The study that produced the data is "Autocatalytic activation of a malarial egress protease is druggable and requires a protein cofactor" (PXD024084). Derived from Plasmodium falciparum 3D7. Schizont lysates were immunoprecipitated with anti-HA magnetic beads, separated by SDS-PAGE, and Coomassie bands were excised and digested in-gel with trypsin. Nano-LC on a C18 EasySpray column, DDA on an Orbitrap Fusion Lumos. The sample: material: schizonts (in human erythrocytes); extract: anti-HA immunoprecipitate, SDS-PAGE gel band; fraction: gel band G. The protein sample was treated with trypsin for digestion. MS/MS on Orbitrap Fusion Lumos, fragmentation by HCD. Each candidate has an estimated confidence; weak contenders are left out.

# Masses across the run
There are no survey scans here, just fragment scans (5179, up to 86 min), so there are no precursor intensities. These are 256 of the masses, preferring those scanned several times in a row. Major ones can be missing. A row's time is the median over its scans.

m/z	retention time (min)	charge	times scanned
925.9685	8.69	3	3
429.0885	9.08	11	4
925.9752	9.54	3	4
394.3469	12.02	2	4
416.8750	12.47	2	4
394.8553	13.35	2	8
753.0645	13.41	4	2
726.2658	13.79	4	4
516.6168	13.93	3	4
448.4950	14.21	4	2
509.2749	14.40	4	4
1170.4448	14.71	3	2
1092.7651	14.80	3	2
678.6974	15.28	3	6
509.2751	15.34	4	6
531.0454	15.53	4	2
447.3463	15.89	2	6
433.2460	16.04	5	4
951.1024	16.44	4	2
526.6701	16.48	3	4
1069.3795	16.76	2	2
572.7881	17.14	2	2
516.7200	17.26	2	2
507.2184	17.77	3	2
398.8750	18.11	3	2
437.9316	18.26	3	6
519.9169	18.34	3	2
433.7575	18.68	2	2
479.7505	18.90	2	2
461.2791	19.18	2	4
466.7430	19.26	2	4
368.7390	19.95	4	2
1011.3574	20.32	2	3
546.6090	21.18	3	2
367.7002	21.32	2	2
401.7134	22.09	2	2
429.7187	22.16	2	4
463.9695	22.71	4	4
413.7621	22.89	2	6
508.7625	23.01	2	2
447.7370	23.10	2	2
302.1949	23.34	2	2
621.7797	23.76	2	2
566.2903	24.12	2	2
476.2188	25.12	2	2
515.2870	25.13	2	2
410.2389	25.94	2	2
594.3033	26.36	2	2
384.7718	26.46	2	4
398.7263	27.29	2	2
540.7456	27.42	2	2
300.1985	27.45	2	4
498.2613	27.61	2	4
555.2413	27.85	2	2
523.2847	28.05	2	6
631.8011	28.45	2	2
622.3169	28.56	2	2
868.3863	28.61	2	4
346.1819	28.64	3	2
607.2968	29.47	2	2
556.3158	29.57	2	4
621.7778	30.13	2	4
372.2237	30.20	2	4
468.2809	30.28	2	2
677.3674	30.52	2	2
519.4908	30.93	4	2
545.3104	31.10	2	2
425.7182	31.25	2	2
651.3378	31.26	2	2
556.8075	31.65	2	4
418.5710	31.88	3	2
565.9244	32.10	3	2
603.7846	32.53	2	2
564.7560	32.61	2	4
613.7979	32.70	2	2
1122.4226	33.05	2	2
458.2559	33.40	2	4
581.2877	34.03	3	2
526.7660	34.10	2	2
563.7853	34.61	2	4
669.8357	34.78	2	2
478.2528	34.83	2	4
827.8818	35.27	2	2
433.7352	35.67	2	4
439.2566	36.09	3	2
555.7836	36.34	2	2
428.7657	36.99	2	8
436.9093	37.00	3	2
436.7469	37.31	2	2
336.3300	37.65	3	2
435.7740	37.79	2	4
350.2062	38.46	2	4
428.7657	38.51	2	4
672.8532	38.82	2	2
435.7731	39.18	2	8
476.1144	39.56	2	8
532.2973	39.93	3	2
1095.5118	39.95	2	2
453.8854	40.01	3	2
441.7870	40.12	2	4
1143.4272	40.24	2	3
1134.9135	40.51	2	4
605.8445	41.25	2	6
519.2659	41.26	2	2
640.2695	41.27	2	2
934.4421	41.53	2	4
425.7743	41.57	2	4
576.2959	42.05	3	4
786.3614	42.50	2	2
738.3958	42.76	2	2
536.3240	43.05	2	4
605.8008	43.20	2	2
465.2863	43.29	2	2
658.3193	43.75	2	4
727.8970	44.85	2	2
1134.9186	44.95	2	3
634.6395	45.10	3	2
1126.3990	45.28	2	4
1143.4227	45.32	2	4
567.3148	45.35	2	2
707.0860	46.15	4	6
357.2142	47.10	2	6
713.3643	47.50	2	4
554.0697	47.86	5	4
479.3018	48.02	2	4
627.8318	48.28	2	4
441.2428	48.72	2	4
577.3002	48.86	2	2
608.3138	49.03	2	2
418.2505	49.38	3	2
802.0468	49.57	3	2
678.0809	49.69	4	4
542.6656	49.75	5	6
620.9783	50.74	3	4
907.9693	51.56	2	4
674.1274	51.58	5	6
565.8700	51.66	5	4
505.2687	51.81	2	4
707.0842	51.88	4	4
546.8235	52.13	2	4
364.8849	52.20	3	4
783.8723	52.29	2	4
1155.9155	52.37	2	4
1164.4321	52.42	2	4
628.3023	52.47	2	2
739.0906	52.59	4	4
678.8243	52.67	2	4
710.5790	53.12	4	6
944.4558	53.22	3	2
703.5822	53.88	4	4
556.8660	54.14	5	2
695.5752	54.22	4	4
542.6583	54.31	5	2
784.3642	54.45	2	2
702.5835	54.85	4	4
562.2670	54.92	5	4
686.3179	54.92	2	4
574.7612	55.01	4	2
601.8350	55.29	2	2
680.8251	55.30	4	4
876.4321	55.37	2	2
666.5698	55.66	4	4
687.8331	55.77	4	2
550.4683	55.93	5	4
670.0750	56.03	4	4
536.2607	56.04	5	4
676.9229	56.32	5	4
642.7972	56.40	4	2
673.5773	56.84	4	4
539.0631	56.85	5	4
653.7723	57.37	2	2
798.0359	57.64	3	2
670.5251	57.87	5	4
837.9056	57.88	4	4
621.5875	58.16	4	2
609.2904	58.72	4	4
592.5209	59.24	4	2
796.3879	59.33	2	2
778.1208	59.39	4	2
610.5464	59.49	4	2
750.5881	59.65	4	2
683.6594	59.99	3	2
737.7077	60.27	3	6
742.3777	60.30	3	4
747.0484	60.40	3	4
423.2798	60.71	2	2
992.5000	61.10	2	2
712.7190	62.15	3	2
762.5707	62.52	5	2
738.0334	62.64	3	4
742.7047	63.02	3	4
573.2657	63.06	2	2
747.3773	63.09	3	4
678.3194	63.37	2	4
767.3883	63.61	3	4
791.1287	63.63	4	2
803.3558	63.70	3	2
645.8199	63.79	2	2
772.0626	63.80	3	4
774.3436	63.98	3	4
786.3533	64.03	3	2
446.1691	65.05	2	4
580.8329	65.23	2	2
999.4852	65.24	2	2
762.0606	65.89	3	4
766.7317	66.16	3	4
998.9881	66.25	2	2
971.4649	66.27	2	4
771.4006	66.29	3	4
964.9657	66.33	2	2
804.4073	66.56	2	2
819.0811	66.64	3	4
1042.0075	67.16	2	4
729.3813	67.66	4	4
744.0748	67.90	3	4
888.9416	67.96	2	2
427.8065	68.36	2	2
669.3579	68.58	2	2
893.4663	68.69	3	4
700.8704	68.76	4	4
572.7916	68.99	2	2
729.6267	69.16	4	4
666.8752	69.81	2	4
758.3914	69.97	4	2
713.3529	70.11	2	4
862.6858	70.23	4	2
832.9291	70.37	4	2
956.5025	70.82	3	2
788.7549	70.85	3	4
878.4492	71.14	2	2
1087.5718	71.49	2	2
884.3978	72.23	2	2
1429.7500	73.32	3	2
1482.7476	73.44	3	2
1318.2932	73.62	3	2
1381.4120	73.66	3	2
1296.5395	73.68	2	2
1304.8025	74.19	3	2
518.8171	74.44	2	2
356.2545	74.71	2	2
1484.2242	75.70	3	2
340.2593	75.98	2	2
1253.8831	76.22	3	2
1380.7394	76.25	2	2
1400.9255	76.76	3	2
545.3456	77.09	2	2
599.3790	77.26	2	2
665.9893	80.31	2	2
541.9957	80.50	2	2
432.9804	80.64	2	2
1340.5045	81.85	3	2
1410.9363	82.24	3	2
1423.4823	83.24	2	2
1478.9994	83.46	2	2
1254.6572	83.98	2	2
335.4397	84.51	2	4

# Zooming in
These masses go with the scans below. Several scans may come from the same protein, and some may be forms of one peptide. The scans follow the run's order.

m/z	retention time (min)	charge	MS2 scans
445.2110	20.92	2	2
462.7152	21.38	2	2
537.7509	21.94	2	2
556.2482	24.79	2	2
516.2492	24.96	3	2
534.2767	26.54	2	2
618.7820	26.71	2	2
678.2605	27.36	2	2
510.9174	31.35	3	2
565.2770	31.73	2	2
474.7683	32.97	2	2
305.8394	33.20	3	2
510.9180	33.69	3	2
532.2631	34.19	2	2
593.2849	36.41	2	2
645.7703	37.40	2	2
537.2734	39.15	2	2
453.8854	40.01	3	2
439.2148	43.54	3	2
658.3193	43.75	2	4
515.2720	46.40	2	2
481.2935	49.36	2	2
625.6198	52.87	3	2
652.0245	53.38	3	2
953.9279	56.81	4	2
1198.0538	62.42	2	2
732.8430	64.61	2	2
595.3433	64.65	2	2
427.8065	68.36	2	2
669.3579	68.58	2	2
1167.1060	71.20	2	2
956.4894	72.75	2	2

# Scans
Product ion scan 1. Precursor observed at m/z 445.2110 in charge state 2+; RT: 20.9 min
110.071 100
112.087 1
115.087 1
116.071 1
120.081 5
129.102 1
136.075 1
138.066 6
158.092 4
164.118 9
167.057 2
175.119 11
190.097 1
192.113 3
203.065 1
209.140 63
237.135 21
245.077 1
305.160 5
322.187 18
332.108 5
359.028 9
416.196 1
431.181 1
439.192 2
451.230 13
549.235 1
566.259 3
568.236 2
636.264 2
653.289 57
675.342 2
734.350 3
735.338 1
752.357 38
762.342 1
Assignment: HVSDEFR, 0.99
Protein: 60S ribosomal protein L3 (PF3D7_1027800, Q8IJC6)
Assignments: imm. H (110.071), a2 (209.140), y5 (653.289), y6 (752.357), b2 (237.135), y2 (322.187), y3 (451.230), y1 (175.119), y2-17 (305.160), imm. F (120.081), internal SDE (332.108), y1-17 (158.092), y4 (566.259), y6-18 (734.350), b5 (568.236), y5-17 (636.264), b4 (439.192), internal SD (203.065), internal DE (245.077), y4-17 (549.235), imm. R-17 (112.087), y6-17 (735.338)

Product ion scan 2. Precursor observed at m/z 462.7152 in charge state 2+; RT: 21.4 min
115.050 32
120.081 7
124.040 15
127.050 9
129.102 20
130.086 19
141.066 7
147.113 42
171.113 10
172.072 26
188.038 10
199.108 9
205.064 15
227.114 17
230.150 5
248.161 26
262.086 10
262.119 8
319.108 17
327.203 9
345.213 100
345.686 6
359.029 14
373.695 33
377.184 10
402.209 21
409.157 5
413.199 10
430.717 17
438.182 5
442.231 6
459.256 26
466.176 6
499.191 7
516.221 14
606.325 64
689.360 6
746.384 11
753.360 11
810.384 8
Assignment: GGGM[Oxidation]FNPTK, 0.99
Protein: Large ribosomal subunit protein uL4 (PF3D7_0507100, Q8I431)
Assignments: y3 (345.213), y5 (606.325), y1 (147.113), b2 (115.050), y4 (459.256), b3 (172.072), y2 (248.161), y1-18 (129.102), y1-17 (130.086), precursor-64^2+ (430.717), b4 (319.108), internal GM[Oxidation] (205.064), b6-64 (516.221), y6 (753.360), y7-64 (746.384), internal GGM[Oxidation] (262.086), internal PT-28 (171.113), y6^2+ (377.184), y3-18 (327.203), internal PT (199.108), y7 (810.384), internal FN (262.119), imm. F (120.081), y4-17 (442.231), y6-64 (689.360), b5 (466.176), a5 (438.182), y2-18 (230.150), internal M[Oxidation]FN (409.157)

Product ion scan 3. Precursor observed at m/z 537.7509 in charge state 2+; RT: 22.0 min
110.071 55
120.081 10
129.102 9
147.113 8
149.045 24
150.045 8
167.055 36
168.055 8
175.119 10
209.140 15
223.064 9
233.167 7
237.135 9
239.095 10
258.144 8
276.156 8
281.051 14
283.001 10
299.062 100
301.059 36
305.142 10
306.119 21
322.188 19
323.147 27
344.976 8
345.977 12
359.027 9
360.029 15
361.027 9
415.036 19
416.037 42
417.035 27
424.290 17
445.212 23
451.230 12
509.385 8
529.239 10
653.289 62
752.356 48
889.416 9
Relative to scan 1, the neutral mass is about 185.08 Da heavier. The peaks in common include that scan's y1, y2, y3, y5 and y6.
Assignment: ANHVSDEFR, 0.99
Protein: 60S ribosomal protein L3 (PF3D7_1027800, Q8IJC6)
Assignments: y5 (653.289), imm. H (110.071), y6 (752.356), b3 (323.147), y7^2+ (445.212), b3-17 (306.119), y2 (322.188), y3 (451.230), imm. F (120.081), precursor-17^2+ (529.239), y1 (175.119), y7 (889.416)

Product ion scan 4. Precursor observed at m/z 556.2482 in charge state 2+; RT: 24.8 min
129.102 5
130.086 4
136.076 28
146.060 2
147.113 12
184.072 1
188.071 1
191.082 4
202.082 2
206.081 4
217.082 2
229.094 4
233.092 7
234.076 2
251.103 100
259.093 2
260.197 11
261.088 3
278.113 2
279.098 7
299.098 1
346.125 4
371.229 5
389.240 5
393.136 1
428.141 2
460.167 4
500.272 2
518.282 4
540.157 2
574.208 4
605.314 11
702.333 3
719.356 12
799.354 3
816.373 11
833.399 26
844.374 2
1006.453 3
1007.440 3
Assignment: DYNNSEELK, 0.99
Protein: Merozoite surface protein MSA180 (PF3D7_1014100, Q8IJQ4)
Assignments: a2 (251.103), imm. Y (136.076), y7 (833.399), y6 (719.356), y1 (147.113), y2 (260.197), y7-17 (816.373), y5 (605.314), b2 (279.098), y3 (389.240), y1-18 (129.102), y3-18 (371.229), internal NSEE (460.167), y1-17 (130.086), internal SEE (346.125), internal NN (229.094), y4 (518.282), y6-17 (702.333), b2-18 (261.088), internal YN (278.113), internal SE (217.082), internal EE (259.093), y4-18 (500.272), internal NS (202.082), internal NS-18 (184.072)

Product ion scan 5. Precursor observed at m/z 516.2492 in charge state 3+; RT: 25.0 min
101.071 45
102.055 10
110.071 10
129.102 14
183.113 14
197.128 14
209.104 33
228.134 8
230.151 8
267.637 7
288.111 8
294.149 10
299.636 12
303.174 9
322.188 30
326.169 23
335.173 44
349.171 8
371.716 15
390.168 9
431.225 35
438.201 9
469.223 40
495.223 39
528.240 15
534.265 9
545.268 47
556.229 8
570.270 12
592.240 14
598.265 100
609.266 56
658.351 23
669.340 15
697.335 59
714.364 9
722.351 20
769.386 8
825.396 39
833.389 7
Assignment: AHIM[Oxidation]EVQINGGSM[Oxidation]K, 0.99
Protein: 60S ribosomal protein L3 (PF3D7_1027800, Q8IJC6)
Assignments: b5 (598.265), b6 (697.335), y6 (609.266), y6-64 (545.268), imm. Q (101.071), b4 (469.223), y5 (495.223), b7 (825.396), y5-64 (431.225), b2 (209.104), b3 (322.188), y7-64 (658.351), y7 (722.351), a6 (669.340), y6-17 (592.240), y1-18 (129.102), a5 (570.270), b5^2+ (299.636), imm. H (110.071), y2 (294.149), imm. E (102.055), internal IM[Oxidation]E (390.168), y4 (438.201), b5-64 (534.265), internal VQ (228.134), b6^2+ (349.171), y2-64 (230.151), y8-17 (833.389)

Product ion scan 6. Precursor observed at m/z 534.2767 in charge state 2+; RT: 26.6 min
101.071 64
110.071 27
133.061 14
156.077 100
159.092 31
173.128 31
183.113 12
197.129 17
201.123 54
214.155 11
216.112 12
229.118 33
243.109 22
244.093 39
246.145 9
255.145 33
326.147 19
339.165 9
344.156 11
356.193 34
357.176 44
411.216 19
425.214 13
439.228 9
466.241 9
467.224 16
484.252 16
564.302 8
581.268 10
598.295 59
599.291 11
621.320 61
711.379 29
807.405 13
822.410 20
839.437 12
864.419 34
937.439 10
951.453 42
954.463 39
Assignment: IDQINQTVH, 0.99
Protein: Eukaryotic translation initiation factor 3 subunit M (PF3D7_0418200, Q8I1Q5)
Assignments: y1 (156.077), imm. Q (101.071), y5 (598.295), a2 (201.123), b3 (357.176), internal DQ (244.093), y8 (954.463), y3 (356.193), y2 (255.145), b2 (229.118), y6 (711.379), imm. H (110.071), internal NQ (243.109), y7-17 (822.410), y7-18^2+ (411.216), internal NQT-18 (326.147), y4 (484.252), y4-17 (467.224), y7 (839.437), internal NQT (344.156), y8-17 (937.439), y5-17 (581.268), b3-18 (339.165), y4-18 (466.241)

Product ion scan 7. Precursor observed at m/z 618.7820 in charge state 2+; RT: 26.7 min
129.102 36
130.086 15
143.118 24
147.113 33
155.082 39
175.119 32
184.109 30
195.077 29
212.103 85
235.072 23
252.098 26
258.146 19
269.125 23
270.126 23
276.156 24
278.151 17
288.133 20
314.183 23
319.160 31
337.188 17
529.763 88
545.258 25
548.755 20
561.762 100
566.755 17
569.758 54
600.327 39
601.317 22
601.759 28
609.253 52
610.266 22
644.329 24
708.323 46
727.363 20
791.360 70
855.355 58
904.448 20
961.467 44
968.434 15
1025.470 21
Assignment: NPGIM[Oxidation]VGM[Oxidation]EEK, 0.99
Protein: Actin-1 (ACT1, Q8I4X0)
Assignments: y10^2+ (561.762), y10-64^2+ (529.763), b2 (212.103), y7-64 (791.360), y7 (855.355), y5 (609.253), y6 (708.323), y9-64 (961.467), internal PG (155.082), y1-18 (129.102), y1 (147.113), a2 (184.109), b2-17 (195.077), b3-17 (252.098), y5-64 (545.258), y6-64 (644.329), y2 (276.156), b3 (269.125), precursor-17^2+ (610.266), y9 (1025.470), y8-64 (904.448), y2-18 (258.146), y8 (968.434), y1-17 (130.086)

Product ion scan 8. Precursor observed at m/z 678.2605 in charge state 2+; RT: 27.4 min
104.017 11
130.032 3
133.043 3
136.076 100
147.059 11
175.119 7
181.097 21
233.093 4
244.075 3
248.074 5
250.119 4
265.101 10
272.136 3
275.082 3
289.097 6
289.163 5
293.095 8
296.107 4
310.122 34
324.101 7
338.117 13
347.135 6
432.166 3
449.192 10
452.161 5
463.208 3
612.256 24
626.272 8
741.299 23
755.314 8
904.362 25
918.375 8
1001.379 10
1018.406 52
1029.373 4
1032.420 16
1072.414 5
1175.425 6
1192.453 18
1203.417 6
Assignment: YC[Propionamide]NYEYC[Carbamidomethyl]NR, 0.90
Protein: Serine-repeat antigen protein 6 (SERA6, Q9TY96)
Assignments: imm. Y (136.076), y7 (1018.406), a2 (310.122), y6 (904.362), y4 (612.256), y5 (741.299), y8 (1192.453), b2 (338.117), y7-17 (1001.379), y3 (449.192), internal YC[Carbamidomethyl] (324.101), y1 (175.119), internal C[Propionamide]N (289.097), y8-17 (1175.425), b3 (452.161), y2 (289.163), internal YC[Carbamidomethyl]-28 (296.107), internal C[Carbamidomethyl]N (275.082), y3-17 (432.166), imm. C(cam) (133.043), y2-17 (272.136)

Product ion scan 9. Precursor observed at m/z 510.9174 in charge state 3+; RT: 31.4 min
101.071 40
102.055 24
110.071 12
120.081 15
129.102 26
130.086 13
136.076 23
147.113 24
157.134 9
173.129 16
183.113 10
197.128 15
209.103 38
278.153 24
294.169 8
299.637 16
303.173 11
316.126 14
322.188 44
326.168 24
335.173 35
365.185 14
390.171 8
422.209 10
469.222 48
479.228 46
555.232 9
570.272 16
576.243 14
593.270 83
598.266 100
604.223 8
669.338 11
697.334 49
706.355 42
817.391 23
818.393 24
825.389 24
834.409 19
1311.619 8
Against scan 5, the neutral mass is about 16.00 Da lighter. Recurring here: that scan's b2, b3, b4, b5, b5^2+, b6 and b7. Moved by the same mass: that scan's y2 to 278.153, y4 to 422.209, y5 to 479.228, y6 to 593.270, y7 to 706.355.
Assignment: AHIM[Oxidation]EVQINGGSMK, 0.99
Protein: 60S ribosomal protein L3 (PF3D7_1027800, Q8IJC6)
Assignments: b5 (598.266), y6 (593.270), b6 (697.334), b4 (469.222), y5 (479.228), b3 (322.188), y7 (706.355), imm. Q (101.071), b2 (209.103), y1-18 (129.102), y8-17 isotope (818.393), y2 (278.153), y1 (147.113), b7 (825.389), imm. E (102.055), y8-17 (817.391), y8 (834.409), a5 (570.272), b5^2+ (299.637), y6-17 (576.243), y3 (365.185), internal NGGS (316.126), y1-17 (130.086), imm. H (110.071), a6 (669.338), y4 (422.209), internal IM[Oxidation]E (390.171)

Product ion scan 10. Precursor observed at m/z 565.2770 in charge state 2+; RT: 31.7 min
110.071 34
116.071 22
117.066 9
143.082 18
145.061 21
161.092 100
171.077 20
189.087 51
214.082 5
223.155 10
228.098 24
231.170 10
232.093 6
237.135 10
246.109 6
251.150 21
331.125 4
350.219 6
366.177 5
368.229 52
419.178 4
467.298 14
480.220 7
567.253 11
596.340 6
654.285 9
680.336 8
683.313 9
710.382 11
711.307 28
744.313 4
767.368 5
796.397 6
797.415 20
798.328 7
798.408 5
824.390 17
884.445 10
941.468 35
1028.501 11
Assignment: TSGSSNEVHIV, 0.99
Protein: Nucleoplasmin-like domain-containing protein (PF3D7_0813300, C0H4U4)
Assignments: a2 (161.092), y3 (368.229), b2 (189.087), y9 (941.468), imm. H (110.071), b3-18 (228.098), internal SG (145.061), internal HI (251.150), b2-18 (171.077), y7 (797.415), y4 (467.298), y6 (710.382), y10 (1028.501), internal HI-28 (223.155), y8 (884.445), y2 (231.170), internal VH (237.135), internal SG-28 (117.066), internal NEVH (480.220), y3-18 (350.219), y5 (596.340), internal SGS (232.093), b3 (246.109), internal EVH (366.177), internal SGS-18 (214.082), internal SNE (331.125), b8-18 (744.313)

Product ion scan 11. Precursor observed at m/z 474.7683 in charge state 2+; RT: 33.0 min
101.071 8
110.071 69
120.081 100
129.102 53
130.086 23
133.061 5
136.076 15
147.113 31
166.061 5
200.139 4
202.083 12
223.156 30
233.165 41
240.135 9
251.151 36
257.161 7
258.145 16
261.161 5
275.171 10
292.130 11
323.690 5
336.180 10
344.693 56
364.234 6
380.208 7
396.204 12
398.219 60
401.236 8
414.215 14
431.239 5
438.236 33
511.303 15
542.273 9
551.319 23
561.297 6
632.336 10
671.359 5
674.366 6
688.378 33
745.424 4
Assignment: FLHIYQK, 0.99
Protein: Eukaryotic translation initiation factor 3 subunit M (PF3D7_0418200, Q8I1Q5)
Assignments: imm. F (120.081), imm. H (110.071), b3 (398.219), y5^2+ (344.693), y1-18 (129.102), a2 (233.165), internal LH (251.151), y3 (438.236), y5 (688.378), y1 (147.113), internal LH-28 (223.156), y4 (551.319), y1-17 (130.086), y2-17 (258.145), imm. Y (136.076), b4 (511.303), internal HIY (414.215), internal YQ (292.130), y2 (275.171), y5-17^2+ (336.180), internal HIYQ (542.273), imm. Q (101.071), y6^2+ (401.236), y2-18 (257.161), b3-18 (380.208), internal LHI (364.234), b5 (674.366), b2 (261.161), y5-17 (671.359)

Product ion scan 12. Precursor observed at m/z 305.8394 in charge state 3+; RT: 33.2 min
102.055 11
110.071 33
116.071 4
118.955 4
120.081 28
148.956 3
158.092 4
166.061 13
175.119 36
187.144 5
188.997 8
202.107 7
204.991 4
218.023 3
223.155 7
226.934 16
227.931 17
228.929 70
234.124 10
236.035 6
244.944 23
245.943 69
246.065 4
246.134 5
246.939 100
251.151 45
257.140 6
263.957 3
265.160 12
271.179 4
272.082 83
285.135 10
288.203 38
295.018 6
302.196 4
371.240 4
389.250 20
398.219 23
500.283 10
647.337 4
Assignment: LHFETIR, 0.98
Protein: Serine-repeat antigen protein 6 (SERA6, Q9TY96)
Assignments: b2 (251.151), y2 (288.203), y1 (175.119), imm. H (110.071), imm. F (120.081), b3 (398.219), y3 (389.250), imm. E (102.055), y4-18 (500.283), a2 (223.155), y1-17 (158.092), y2-17 (271.179), y3-18 (371.240)

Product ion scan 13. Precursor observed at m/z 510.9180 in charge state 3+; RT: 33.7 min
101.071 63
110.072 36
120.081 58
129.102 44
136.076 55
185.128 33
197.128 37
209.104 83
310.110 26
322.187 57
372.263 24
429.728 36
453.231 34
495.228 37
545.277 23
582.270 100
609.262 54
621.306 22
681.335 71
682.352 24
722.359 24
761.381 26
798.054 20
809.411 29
Against scan 5, the neutral mass is about 15.99 Da lighter. Recurring here: that scan's b2, b3, y5, y6 and y7. Moved by the same mass: scan 5's b4 to 453.231, b5 to 582.270, b6 to 681.335, b7 to 809.411.
Assignment: AHIMEVQINGGSM[Oxidation]K, 0.99
Protein: 60S ribosomal protein L3 (PF3D7_1027800, Q8IJC6)
Assignments: b5 (582.270), b2 (209.104), b6 (681.335), imm. Q (101.071), b3 (322.187), y6 (609.262), y1-18 (129.102), y5 (495.228), imm. H (110.072), b4 (453.231), b7 (809.411), y7 (722.359)

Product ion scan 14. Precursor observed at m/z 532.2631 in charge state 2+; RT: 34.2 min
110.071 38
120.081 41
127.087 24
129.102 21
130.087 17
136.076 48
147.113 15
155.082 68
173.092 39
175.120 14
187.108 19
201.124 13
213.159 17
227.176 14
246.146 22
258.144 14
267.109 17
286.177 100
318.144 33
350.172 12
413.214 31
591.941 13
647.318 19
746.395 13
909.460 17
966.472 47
Assignment: PGYVSFHEK, 0.99
Protein: DNA/RNA-binding protein ALBA4 (ALBA4, A0A5K1K8Y8)
Assignments: b2 (155.082), imm. Y (136.076), y8 (966.472), imm. F (120.081), imm. H (110.071), b3 (318.144), y3 (413.214), a2 (127.087), y1-18 (129.102), internal VS (187.108), y5 (647.318), internal HE (267.109), y1-17 (130.087), y7 (909.460), y1 (147.113), y2-18 (258.144), y6 (746.395), internal YVS (350.172)

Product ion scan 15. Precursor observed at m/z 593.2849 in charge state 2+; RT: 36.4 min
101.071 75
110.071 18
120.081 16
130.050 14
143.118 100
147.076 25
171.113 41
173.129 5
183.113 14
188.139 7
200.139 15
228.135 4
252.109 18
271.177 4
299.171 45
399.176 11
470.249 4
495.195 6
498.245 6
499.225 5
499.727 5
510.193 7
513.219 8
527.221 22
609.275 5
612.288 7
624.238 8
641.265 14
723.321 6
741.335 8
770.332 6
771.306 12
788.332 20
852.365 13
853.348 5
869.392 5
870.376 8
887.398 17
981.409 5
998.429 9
Assignment: GLQVFNHNEQ, 0.99
Protein: DNA/RNA-binding protein ALBA4 (ALBA4, A0A5K1K8Y8)
Assignments: a2 (143.118), imm. Q (101.071), b3 (299.171), b2 (171.113), y1 (147.076), y4 (527.221), y6 (788.332), internal NH (252.109), imm. H (110.071), y7 (887.398), imm. F (120.081), internal QV-28 (200.139), y5 (641.265), y1-17 (130.050), y6-17 (771.306), internal FNH (399.176), y8-17 (998.429), y7-17 (870.376), y5-17 (624.238), internal FNHN (513.219), y4-17 (510.193), internal VFNH (498.245), internal NHNE (495.195), y8-18^2+ isotope (499.727), y8-18^2+ (499.225), y7-18 (869.392), internal QV (228.135), a3 (271.177)

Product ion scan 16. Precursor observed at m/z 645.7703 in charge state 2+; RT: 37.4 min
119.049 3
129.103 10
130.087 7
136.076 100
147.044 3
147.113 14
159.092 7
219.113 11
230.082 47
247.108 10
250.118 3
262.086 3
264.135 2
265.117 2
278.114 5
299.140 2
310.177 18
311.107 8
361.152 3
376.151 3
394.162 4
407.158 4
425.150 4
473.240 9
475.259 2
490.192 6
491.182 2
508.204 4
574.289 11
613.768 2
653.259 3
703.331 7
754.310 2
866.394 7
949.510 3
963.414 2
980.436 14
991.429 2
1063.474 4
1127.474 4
Assignment: YM[Oxidation]NYETYYK, 0.99
Protein: Merozoite surface protein MSA180 (PF3D7_1014100, Q8IJQ4)
Assignments: imm. Y (136.076), y2 (310.177), y7 (980.436), y1 (147.113), y4 (574.289), y1-18 (129.103), b2-64 (247.108), y3 (473.240), b2 (311.107), y5 (703.331), y1-17 (130.087), y6 (866.394), internal NY (278.114), y8-64 (1063.474), b3 (425.150), internal YET (394.162), y8 (1127.474), internal NYE (407.158), internal NYET (508.204), internal NY-28 (250.118), internal M[Oxidation]N (262.086), internal YET-18 (376.151), b5-64 (653.259), b3-64 (361.152), y7-17 (963.414), b6-64 (754.310), internal TY (265.117)

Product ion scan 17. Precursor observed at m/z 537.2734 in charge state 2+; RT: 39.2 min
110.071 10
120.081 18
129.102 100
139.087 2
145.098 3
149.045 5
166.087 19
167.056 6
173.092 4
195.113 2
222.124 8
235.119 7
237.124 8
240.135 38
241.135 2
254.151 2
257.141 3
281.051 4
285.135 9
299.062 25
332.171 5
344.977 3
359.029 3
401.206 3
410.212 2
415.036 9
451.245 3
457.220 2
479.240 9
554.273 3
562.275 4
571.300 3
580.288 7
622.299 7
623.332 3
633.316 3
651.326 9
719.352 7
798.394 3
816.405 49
Assignment: EKPPHFTAF, 0.99
Protein: 60S ribosomal protein L3 (PF3D7_1027800, Q8IJC6)
Assignments: y7 (816.405), b2-18 (240.135), y1 (166.087), imm. F (120.081), imm. H (110.071), internal PPHFTA (651.326), internal PPHF (479.240), y2 (237.124), y5 (622.299), y6 (719.352), internal PPHFT (580.288), internal PPH (332.171), b5-18 (571.300), y7-18 (798.394), internal PHFTA (554.273), b7-18^2+ (410.212), internal HFTA (457.220)

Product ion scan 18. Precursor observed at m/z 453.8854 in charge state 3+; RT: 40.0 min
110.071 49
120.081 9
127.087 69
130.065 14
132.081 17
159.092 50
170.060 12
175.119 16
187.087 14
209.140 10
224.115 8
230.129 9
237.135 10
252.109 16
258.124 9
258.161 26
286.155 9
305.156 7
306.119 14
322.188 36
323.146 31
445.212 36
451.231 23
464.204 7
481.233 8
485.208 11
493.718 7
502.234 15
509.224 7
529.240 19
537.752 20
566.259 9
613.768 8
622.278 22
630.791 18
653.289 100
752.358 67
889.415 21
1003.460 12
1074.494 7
Against scan 3, this peptide measures about 285.15 Da heavier. The peaks in common include that scan's y1, y2, y3, y5, y6, y7 and y7^2+.
Assignment: VWANHVSDEFR, 0.99
Protein: 60S ribosomal protein L3 (PF3D7_1027800, Q8IJC6)
Assignments: y5 (653.289), y6 (752.358), imm. W (159.092), imm. H (110.071), y7^2+ (445.212), y2 (322.188), internal ANH (323.146), a2 (258.161), y3 (451.231), y10-17^2+ (622.278), y7 (889.415), y9^2+ (537.752), y9-17^2+ (529.240), y10^2+ (630.791), y1 (175.119), internal NH (252.109), y8^2+ (502.234), y8 (1003.460), internal HV-28 (209.140), internal HV (237.135), internal WA (258.124), b2 (286.155), imm. F (120.081), internal WA-28 (230.129), y4 (566.259), internal NH-28 (224.115), internal WANH (509.224), y9 (1074.494), y8-17^2+ (493.718)

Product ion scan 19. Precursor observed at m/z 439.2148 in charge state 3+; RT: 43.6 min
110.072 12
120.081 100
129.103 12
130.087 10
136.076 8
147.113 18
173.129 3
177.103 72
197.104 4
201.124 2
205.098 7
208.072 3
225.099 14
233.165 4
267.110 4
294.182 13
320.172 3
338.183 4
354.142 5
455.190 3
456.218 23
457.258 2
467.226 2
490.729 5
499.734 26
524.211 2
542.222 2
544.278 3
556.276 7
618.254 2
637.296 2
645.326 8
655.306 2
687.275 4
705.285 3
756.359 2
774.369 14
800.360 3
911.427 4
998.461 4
Assignment: GFISHETSYFK, 0.99
Protein: Serine-repeat antigen protein 6 (SERA6, Q9TY96)
Assignments: imm. F (120.081), a2 (177.103), y8^2+ (499.734), y7^2+ (456.218), y1 (147.113), internal SH (225.099), y6 (774.369), y2 (294.182), imm. H (110.072), y1-18 (129.103), y1-17 (130.087), imm. Y (136.076), y5 (645.326), b2 (205.098), y9^2+ (556.276), y8-18^2+ (490.729), internal SHE (354.142), y8 (998.461), internal SH-28 (197.104), y7 (911.427), internal HE (267.110), internal ISH (338.183), internal IS-28 (173.129), internal SHET (455.190), y4 (544.278), internal ISH-18 (320.172), internal ISHE (467.226), y6-18 (756.359), internal IS (201.124)

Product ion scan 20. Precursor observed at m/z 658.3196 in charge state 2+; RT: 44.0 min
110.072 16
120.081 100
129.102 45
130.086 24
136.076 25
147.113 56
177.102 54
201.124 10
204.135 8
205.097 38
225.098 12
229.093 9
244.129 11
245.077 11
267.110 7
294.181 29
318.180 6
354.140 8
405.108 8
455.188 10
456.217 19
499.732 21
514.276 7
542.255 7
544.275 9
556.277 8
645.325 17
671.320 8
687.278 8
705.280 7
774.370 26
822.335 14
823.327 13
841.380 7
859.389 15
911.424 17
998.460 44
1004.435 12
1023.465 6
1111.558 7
The same neutral mass as scan 19, at another charge and at about the same time. The peaks in common include scan 19's y4, y5, y6, y7, y7^2+, y8, y8^2+ and y9^2+.
Assignment: GFISHETSYFK, 0.99
Protein: Serine-repeat antigen protein 6 (SERA6, Q9TY96)
Assignments: imm. F (120.081), y1 (147.113), a2 (177.102), y1-18 (129.102), y8 (998.460), b2 (205.097), y2 (294.181), y6 (774.370), imm. Y (136.076), y1-17 (130.086), y8^2+ (499.732), y7^2+ (456.217), y5 (645.325), y7 (911.424), imm. H (110.072), b8 (859.389), b9-18 (1004.435), internal SH (225.098), internal SHET (455.188), internal IS (201.124), y4 (544.275), y9^2+ (556.277), b6 (671.320), internal SHE (354.140), b8-18 (841.380), internal HE (267.110), y9 (1111.558), b3 (318.180)

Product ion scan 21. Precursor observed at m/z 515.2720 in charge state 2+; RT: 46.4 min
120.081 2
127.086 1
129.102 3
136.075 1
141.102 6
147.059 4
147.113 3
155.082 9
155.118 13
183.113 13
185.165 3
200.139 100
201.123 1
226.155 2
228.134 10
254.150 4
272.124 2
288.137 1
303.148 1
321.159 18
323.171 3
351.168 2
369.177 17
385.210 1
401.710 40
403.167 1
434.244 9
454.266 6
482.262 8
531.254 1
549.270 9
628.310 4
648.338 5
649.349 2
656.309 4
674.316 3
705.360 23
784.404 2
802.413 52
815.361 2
Assignment: NIPGVDLC[Propionamide]K, 0.90
Protein: Large ribosomal subunit protein uL4 (PF3D7_0507100, Q8I431)
Assignments: a2 (200.139), y7 (802.413), y7^2+ (401.710), y6 (705.360), y2 (321.159), internal PGVD (369.177), b2 (228.134), internal PG (155.082), y4 (549.270), y3 (434.244), internal PGVDL (482.262), y5 (648.338), internal PGV (254.150), internal PGVDLC[Propionamide] (656.309), y1-18 (129.102), y1 (147.113), y7-18 (784.404), internal GVD (272.124), internal LC[Propionamide] (288.137), internal PG-28 (127.086), y4-18 (531.254), y2-18 (303.148), internal GVDL (385.210), internal DLC[Propionamide] (403.167)

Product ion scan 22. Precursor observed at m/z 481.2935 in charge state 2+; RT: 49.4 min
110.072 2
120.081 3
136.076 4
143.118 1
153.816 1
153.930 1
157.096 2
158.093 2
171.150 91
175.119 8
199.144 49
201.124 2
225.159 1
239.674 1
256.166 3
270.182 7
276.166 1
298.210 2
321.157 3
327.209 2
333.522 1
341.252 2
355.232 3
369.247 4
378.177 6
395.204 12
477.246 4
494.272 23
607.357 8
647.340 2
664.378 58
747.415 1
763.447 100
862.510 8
Assignment: VVVGIVGYR, 0.99
Protein: 60S ribosomal protein L3 (PF3D7_1027800, Q8IJC6)
Assignments: y7 (763.447), a2 (171.150), y6 (664.378), b2 (199.144), y4 (494.272), y3 (395.204), y5 (607.357), y8 (862.510), y1 (175.119), internal VGI (270.182), y3-17 (378.177), imm. Y (136.076), y4-17 (477.246), internal VVGI (369.247), internal VVG (256.166), y2-17 (321.157), b4 (355.232), internal VG (157.096), y1-17 (158.093), b3 (298.210)

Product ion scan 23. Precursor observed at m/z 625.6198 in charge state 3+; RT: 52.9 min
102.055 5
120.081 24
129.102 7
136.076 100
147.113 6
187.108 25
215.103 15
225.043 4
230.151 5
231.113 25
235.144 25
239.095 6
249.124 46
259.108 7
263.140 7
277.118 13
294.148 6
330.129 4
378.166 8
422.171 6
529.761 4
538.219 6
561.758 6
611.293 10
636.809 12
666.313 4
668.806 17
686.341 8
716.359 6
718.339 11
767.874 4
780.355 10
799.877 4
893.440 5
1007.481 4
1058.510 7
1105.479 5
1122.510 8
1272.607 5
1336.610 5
Assignment: EFYVDVDNLNKDEM[Oxidation]K, 0.99
Protein: Merozoite surface protein MSA180 (PF3D7_1014100, Q8IJQ4)
Assignments: imm. Y (136.076), a2 (249.124), internal YV-28 (235.144), internal VD-28 (187.108), imm. F (120.081), y11^2+ (668.806), internal VD (215.103), b2 (277.118), y11-64^2+ (636.809), y12^2+ (718.339), y10^2+ (611.293), y6 (780.355), internal YVD (378.166), y9 (1122.510), y12-64^2+ (686.341), internal YV (263.140), y1-18 (129.102), y9-64 (1058.510), b2-18 (259.108), y9^2+ (561.758), y6-64 (716.359), y2 (294.148), y1 (147.113), b3-18 (422.171), y4 (538.219), y11-64 (1272.607), y7 (893.440), a1 (102.055), y2-64 (230.151), y11 (1336.610), y9-17 (1105.479), y13^2+ (799.877), y8 (1007.481), internal DVD (330.129), y13-64^2+ (767.874), y9-64^2+ (529.761), y5 (666.313)

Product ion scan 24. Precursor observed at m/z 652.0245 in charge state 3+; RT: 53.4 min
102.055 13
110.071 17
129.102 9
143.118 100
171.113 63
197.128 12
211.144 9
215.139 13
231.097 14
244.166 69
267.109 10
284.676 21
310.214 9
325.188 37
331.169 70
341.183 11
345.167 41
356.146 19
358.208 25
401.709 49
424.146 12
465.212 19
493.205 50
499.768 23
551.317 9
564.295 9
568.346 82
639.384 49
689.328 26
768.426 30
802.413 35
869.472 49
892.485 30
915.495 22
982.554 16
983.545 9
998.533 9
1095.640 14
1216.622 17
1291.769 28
Assignment: AAPE[Methyl]E[Methyl]HPVLLTEAPLNPK, 0.85
Protein: Actin-1 (ACT1, Q8I4X0)
Assignments: y5 (568.346), y2 (244.166), y8 (869.472), y6 (639.384), internal PLN (325.188), y7 (768.426), y12 (1291.769), y3 (358.208), y5^2+ (284.676), imm. H (110.071), y9 (982.554), y10 (1095.640), imm. E (102.055), y3-17 (341.183), internal PVL (310.214), y5-17 (551.317), y1-18 (129.102)

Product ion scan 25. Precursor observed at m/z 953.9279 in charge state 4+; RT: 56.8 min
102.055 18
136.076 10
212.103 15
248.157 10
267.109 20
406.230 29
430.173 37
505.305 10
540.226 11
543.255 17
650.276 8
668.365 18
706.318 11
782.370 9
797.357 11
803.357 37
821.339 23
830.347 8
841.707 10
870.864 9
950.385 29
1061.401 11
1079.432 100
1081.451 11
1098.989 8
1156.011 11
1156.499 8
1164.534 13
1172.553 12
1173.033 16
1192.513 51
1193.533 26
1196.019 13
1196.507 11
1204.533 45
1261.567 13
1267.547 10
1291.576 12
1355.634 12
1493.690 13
Assignment: EHYIYDEEIVNPNM[Oxidation]DNINTHTEEDNVYVSATK, 0.95
Protein: Merozoite surface protein MSA180 (PF3D7_1014100, Q8IJQ4)
Assignments: b8 (1079.432), b9 (1192.513), y21^2+ (1204.533), b3 (430.173), y21^3+ (803.357), b7 (950.385), y4 (406.230), b6 (821.339), b2 (267.109), y6 (668.365), a1 (102.055), b4 (543.255), internal NP (212.103), y22^2+ (1261.567), y21-17^2+ (1196.019), b10 (1291.576), y12 (1355.634), b8^2+ (540.226), y20^2+ (1156.011), b5 (706.318), b8-18 (1061.401), y5 (505.305), y2 (248.157), imm. Y (136.076), y19^2+ (1098.989)

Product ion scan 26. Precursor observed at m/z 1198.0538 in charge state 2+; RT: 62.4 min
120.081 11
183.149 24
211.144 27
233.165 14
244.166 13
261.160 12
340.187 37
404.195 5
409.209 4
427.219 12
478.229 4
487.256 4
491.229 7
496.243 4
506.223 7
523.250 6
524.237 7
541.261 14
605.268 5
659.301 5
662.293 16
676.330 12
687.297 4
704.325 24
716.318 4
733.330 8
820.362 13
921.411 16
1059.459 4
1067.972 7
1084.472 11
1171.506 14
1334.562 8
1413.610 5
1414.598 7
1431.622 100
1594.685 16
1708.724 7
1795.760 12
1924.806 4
Assignment: FLPLESNYPYSYTSAGNSC[Carbamidomethyl]PK, 0.90
Protein: Serine-repeat antigen protein 6 (SERA6, Q9TY96)
Assignments: y13 (1431.622), internal PLE (340.187), internal LP (211.144), internal PLESNY (704.325), internal LP-28 (183.149), y6 (662.293), y14 (1594.685), y9 (921.411), y11 (1171.506), a2 (233.165), internal PLESN (541.261), y8 (820.362), y2 (244.166), y16 (1795.760), b2 (261.160), internal PLES (427.219), imm. F (120.081), y10 (1084.472), y7 (733.330), y12 (1334.562), y13-17 (1414.598), y19^2+ (1067.972), y15 (1708.724), y4 (491.229), y5 (605.268), y3 (404.195), y13-18 (1413.610), y17 (1924.806), y19-17^2+ (1059.459), y13^2+ (716.318)

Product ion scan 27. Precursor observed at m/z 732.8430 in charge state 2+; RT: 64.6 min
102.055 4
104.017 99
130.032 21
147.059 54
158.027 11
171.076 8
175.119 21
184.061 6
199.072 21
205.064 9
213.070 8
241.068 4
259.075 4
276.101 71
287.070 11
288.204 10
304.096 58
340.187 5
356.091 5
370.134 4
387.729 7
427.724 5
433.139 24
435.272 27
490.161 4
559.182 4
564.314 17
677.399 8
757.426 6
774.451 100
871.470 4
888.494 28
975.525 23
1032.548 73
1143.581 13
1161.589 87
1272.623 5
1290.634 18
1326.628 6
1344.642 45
Assignment: C[Propionamide]EEGSNPLEFLR, 0.90
Protein: Serine-repeat antigen protein 6 (SERA6, Q9TY96)
Assignments: y6 (774.451), y10 (1161.589), y9 (1032.548), a2 (276.101), b2 (304.096), a1 (147.059), y7 (888.494), y3 (435.272), b3 (433.139), y8 (975.525), y1 (175.119), y11 (1290.634), y4 (564.314), y10-18 (1143.581), y2 (288.204), y5 (677.399), y6^2+ (387.729), y6-17 (757.426), y11-18 (1272.623), internal PLE (340.187), imm. E (102.055), b4 (490.161), y7-17 (871.470), b5-18 (559.182)

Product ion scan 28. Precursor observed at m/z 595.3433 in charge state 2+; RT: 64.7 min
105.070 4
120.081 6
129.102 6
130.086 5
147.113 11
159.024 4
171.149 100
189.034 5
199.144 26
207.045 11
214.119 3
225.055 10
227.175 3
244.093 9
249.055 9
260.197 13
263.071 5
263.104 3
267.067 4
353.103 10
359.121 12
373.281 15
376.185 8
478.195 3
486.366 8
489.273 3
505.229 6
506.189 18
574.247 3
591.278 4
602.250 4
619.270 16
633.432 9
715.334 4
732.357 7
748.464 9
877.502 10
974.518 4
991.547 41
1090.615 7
Assignment: VVNEDFLLLK, 0.99
Protein: 60S ribosomal protein L3 (PF3D7_1027800, Q8IJC6)
Assignments: a2 (171.149), y8 (991.547), b2 (199.144), internal NEDF (506.189), y3 (373.281), y2 (260.197), internal NED (359.121), y1 (147.113), y7 (877.502), y5 (633.432), internal NE (244.093), y6 (748.464), internal DFL (376.185), y4 (486.366), y9 (1090.615), imm. F (120.081), internal EDFL (505.229), y1-18 (129.102), y1-17 (130.086), y8-17 (974.518), internal DFLL (489.273), internal VN (214.119), internal DF (263.104), internal LL (227.175)

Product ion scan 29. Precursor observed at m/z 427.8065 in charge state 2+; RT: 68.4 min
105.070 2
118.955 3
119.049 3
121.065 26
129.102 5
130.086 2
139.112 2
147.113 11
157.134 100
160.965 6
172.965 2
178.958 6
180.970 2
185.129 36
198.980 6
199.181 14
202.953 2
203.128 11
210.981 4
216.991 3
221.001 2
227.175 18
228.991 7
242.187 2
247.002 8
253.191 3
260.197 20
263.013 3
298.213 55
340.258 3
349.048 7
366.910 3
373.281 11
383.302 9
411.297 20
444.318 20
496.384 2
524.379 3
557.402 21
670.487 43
Assignment: AILLALLK, 0.99
Protein: Merozoite surface protein MSA180 (PF3D7_1014100, Q8IJQ4)
Assignments: a2 (157.134), b3 (298.213), y6 (670.487), b2 (185.129), y5 (557.402), y2 (260.197), y4 (444.318), b4 (411.297), internal IL (227.175), internal IL-28 (199.181), y1 (147.113), y3 (373.281), a4 (383.302), y1-18 (129.102), internal ILL (340.258), y2-18 (242.187), y1-17 (130.086)

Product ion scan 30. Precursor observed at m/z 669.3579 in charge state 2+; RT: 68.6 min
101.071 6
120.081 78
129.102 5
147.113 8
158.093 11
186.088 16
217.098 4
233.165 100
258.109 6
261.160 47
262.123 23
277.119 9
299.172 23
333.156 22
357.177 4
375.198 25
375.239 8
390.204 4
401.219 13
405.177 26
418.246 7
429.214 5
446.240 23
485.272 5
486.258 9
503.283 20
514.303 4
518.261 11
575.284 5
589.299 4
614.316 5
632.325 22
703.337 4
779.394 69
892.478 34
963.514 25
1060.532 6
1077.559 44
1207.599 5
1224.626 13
Assignment: IFNAIFEQIDK, 0.99
Protein: Merozoite surface protein MSA180 (PF3D7_1014100, Q8IJQ4)
Assignments: a2 (233.165), imm. F (120.081), y6 (779.394), b2 (261.160), y9 (1077.559), y7 (892.478), internal FEQ (405.177), y8 (963.514), b4 (446.240), internal NAI (299.172), y5 (632.325), internal FNA (333.156), y4 (503.283), internal NA (186.088), y10 (1224.626), internal IFEQ (518.261), internal NA-28 (158.093), internal FE (277.119), y4-17 (486.258), y1 (147.113), a4 (418.246), internal EQ (258.109), y9-17 (1060.532), imm. Q (101.071), y5-18 (614.316), b4-17 (429.214), y1-18 (129.102), y4-18 (485.272), y10-17 (1207.599), y6^2+ (390.204), internal QID (357.177)

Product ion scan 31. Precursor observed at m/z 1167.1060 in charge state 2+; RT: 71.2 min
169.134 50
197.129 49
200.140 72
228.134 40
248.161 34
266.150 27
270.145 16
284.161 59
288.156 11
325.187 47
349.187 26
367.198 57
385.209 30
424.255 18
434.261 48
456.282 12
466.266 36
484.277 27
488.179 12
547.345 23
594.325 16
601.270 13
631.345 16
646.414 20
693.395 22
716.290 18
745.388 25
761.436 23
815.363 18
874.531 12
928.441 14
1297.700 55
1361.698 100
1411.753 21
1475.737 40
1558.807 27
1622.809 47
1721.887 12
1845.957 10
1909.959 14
Assignment: NLPVSTVFNPNEM[Oxidation]IDVISVTK, 0.98
Protein: 60S ribosomal protein L3 (PF3D7_1027800, Q8IJC6)
Assignments: y12 (1361.698), a2 (200.140), internal PVS (284.161), y12-64 (1297.700), internal PV-28 (169.134), internal PV (197.129), y4 (434.261), y14 (1622.809), b3 (325.187), y13 (1475.737), b2 (228.134), y2 (248.161), internal PVST (385.209), y14-64 (1558.807), internal PVS-18 (266.150), internal PVSTV (484.277), y5 (547.345), y7 (761.436), b7-18 (693.395), y6 (646.414), b4 (424.255), internal PNEM[Oxidation]ID (716.290), internal VST-18 (270.145), b6-18 (594.325), internal PVSTVF (631.345), y17 (1909.959), internal PNEM[Oxidation]I (601.270), y15 (1721.887), y8 (874.531), internal PNEM[Oxidation] (488.179), internal VST (288.156), y17-64 (1845.957)

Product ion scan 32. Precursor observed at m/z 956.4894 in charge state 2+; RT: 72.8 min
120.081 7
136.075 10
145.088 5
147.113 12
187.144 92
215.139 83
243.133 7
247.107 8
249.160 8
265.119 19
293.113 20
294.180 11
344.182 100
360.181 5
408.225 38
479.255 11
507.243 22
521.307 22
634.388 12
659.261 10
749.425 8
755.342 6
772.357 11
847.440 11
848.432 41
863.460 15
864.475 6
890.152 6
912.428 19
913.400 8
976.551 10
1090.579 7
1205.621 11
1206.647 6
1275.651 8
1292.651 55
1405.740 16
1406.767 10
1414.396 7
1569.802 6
Assignment: TLEYISDNLNDLINFK, 0.99
Protein: Merozoite surface protein MSA180 (PF3D7_1014100, Q8IJQ4)
Assignments: b3 (344.182), a2 (187.144), b2 (215.139), y11 (1292.651), y3 (408.225), y4 (521.307), b4 (507.243), internal EY (293.113), internal EY-28 (265.119), y12 (1405.740), y7 (863.460), y5 (634.388), y1 (147.113), y2 (294.180), y10 (1205.621), y8 (976.551), imm. Y (136.075), y6 (749.425), internal LE (243.133), y9 (1090.579), imm. F (120.081)

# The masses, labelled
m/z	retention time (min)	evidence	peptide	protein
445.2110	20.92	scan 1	HVSDEFR	60S ribosomal protein L3 (Q8IJC6)
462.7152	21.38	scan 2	GGGM[Oxidation]FNPTK	Large ribosomal subunit protein uL4 (Q8I431)
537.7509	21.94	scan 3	ANHVSDEFR	60S ribosomal protein L3 (Q8IJC6)
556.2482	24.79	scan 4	DYNNSEELK	Merozoite surface protein MSA180 (Q8IJQ4)
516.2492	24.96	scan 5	AHIM[Oxidation]EVQINGGSM[Oxidation]K	60S ribosomal protein L3 (Q8IJC6)
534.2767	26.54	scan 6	IDQINQTVH	Eukaryotic translation initiation factor 3 subunit M (Q8I1Q5)
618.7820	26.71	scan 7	NPGIM[Oxidation]VGM[Oxidation]EEK	ACT1
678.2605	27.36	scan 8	YC[Propionamide]NYEYC[Carbamidomethyl]NR	SERA6
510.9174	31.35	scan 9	AHIM[Oxidation]EVQINGGSMK	60S ribosomal protein L3 (Q8IJC6)
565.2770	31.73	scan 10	TSGSSNEVHIV	Nucleoplasmin-like domain-containing protein (C0H4U4)
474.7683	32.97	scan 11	FLHIYQK	Eukaryotic translation initiation factor 3 subunit M (Q8I1Q5)
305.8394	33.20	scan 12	LHFETIR	SERA6
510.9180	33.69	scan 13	AHIMEVQINGGSM[Oxidation]K	60S ribosomal protein L3 (Q8IJC6)
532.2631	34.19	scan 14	PGYVSFHEK	ALBA4
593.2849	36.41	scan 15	GLQVFNHNEQ	ALBA4
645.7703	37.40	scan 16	YM[Oxidation]NYETYYK	Merozoite surface protein MSA180 (Q8IJQ4)
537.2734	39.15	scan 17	EKPPHFTAF	60S ribosomal protein L3 (Q8IJC6)
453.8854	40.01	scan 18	VWANHVSDEFR	60S ribosomal protein L3 (Q8IJC6)
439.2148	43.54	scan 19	GFISHETSYFK	SERA6
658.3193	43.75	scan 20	GFISHETSYFK	SERA6
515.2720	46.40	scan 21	NIPGVDLC[Propionamide]K	Large ribosomal subunit protein uL4 (Q8I431)
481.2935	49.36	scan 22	VVVGIVGYR	60S ribosomal protein L3 (Q8IJC6)
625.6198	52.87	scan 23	EFYVDVDNLNKDEM[Oxidation]K	Merozoite surface protein MSA180 (Q8IJQ4)
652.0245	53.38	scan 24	AAPE[Methyl]E[Methyl]HPVLLTEAPLNPK	ACT1
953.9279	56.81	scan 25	EHYIYDEEIVNPNM[Oxidation]DNINTHTEEDNVYVSATK	Merozoite surface protein MSA180 (Q8IJQ4)
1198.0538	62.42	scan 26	FLPLESNYPYSYTSAGNSC[Carbamidomethyl]PK	SERA6
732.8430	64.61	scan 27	C[Propionamide]EEGSNPLEFLR	SERA6
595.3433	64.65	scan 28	VVNEDFLLLK	60S ribosomal protein L3 (Q8IJC6)
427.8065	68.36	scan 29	AILLALLK	Merozoite surface protein MSA180 (Q8IJQ4)
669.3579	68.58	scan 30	IFNAIFEQIDK	Merozoite surface protein MSA180 (Q8IJQ4)
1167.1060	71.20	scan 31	NLPVSTVFNPNEM[Oxidation]IDVISVTK	60S ribosomal protein L3 (Q8IJC6)
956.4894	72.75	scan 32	TLEYISDNLNDLINFK	Merozoite surface protein MSA180 (Q8IJQ4)

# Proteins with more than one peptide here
- Scans 1, 3, 5, 9, 13, 17, 18, 22, 28 and 31: 8 peptides of 60S ribosomal protein L3 (PF3D7_1027800, Q8IJC6). These scans cover residues 38-46, 85-93, 105-115, 173-186, 199-219 and 313-322 of its 386 residues.
- Scans 2 and 21: 2 peptides of Large ribosomal subunit protein uL4 (PF3D7_0507100, Q8I431). These scans cover residues 98-106 and 223-231 of its 411 residues.
- Scans 4, 16, 23, 25, 29, 30 and 32: 7 peptides of Merozoite surface protein MSA180 (PF3D7_1014100, Q8IJQ4). These scans cover residues 36-43, 51-59, 111-125, 172-187, 235-266, 289-297 and 299-309 of its 1455 residues.
- Scans 6 and 11: 2 peptides of Eukaryotic translation initiation factor 3 subunit M (PF3D7_0418200, Q8I1Q5). These scans cover residues 43-49 and 381-389 of its 429 residues.
- Scans 7 and 24: 2 peptides of Actin-1 (ACT1, Q8I4X0). These scans cover residues 41-51 and 97-114 of its 376 residues.
- Scans 8, 12, 19, 20, 26 and 27: 5 peptides of Serine-repeat antigen protein 6 (SERA6, Q9TY96). These scans cover residues 614-622, 651-657, 684-695, 702-722 and 750-760 of its 1031 residues.
- Scans 14 and 15: 2 peptides of DNA/RNA-binding protein ALBA4 (ALBA4, A0A5K1K8Y8). These scans cover residues 115-123 and 363-372 of its 372 residues.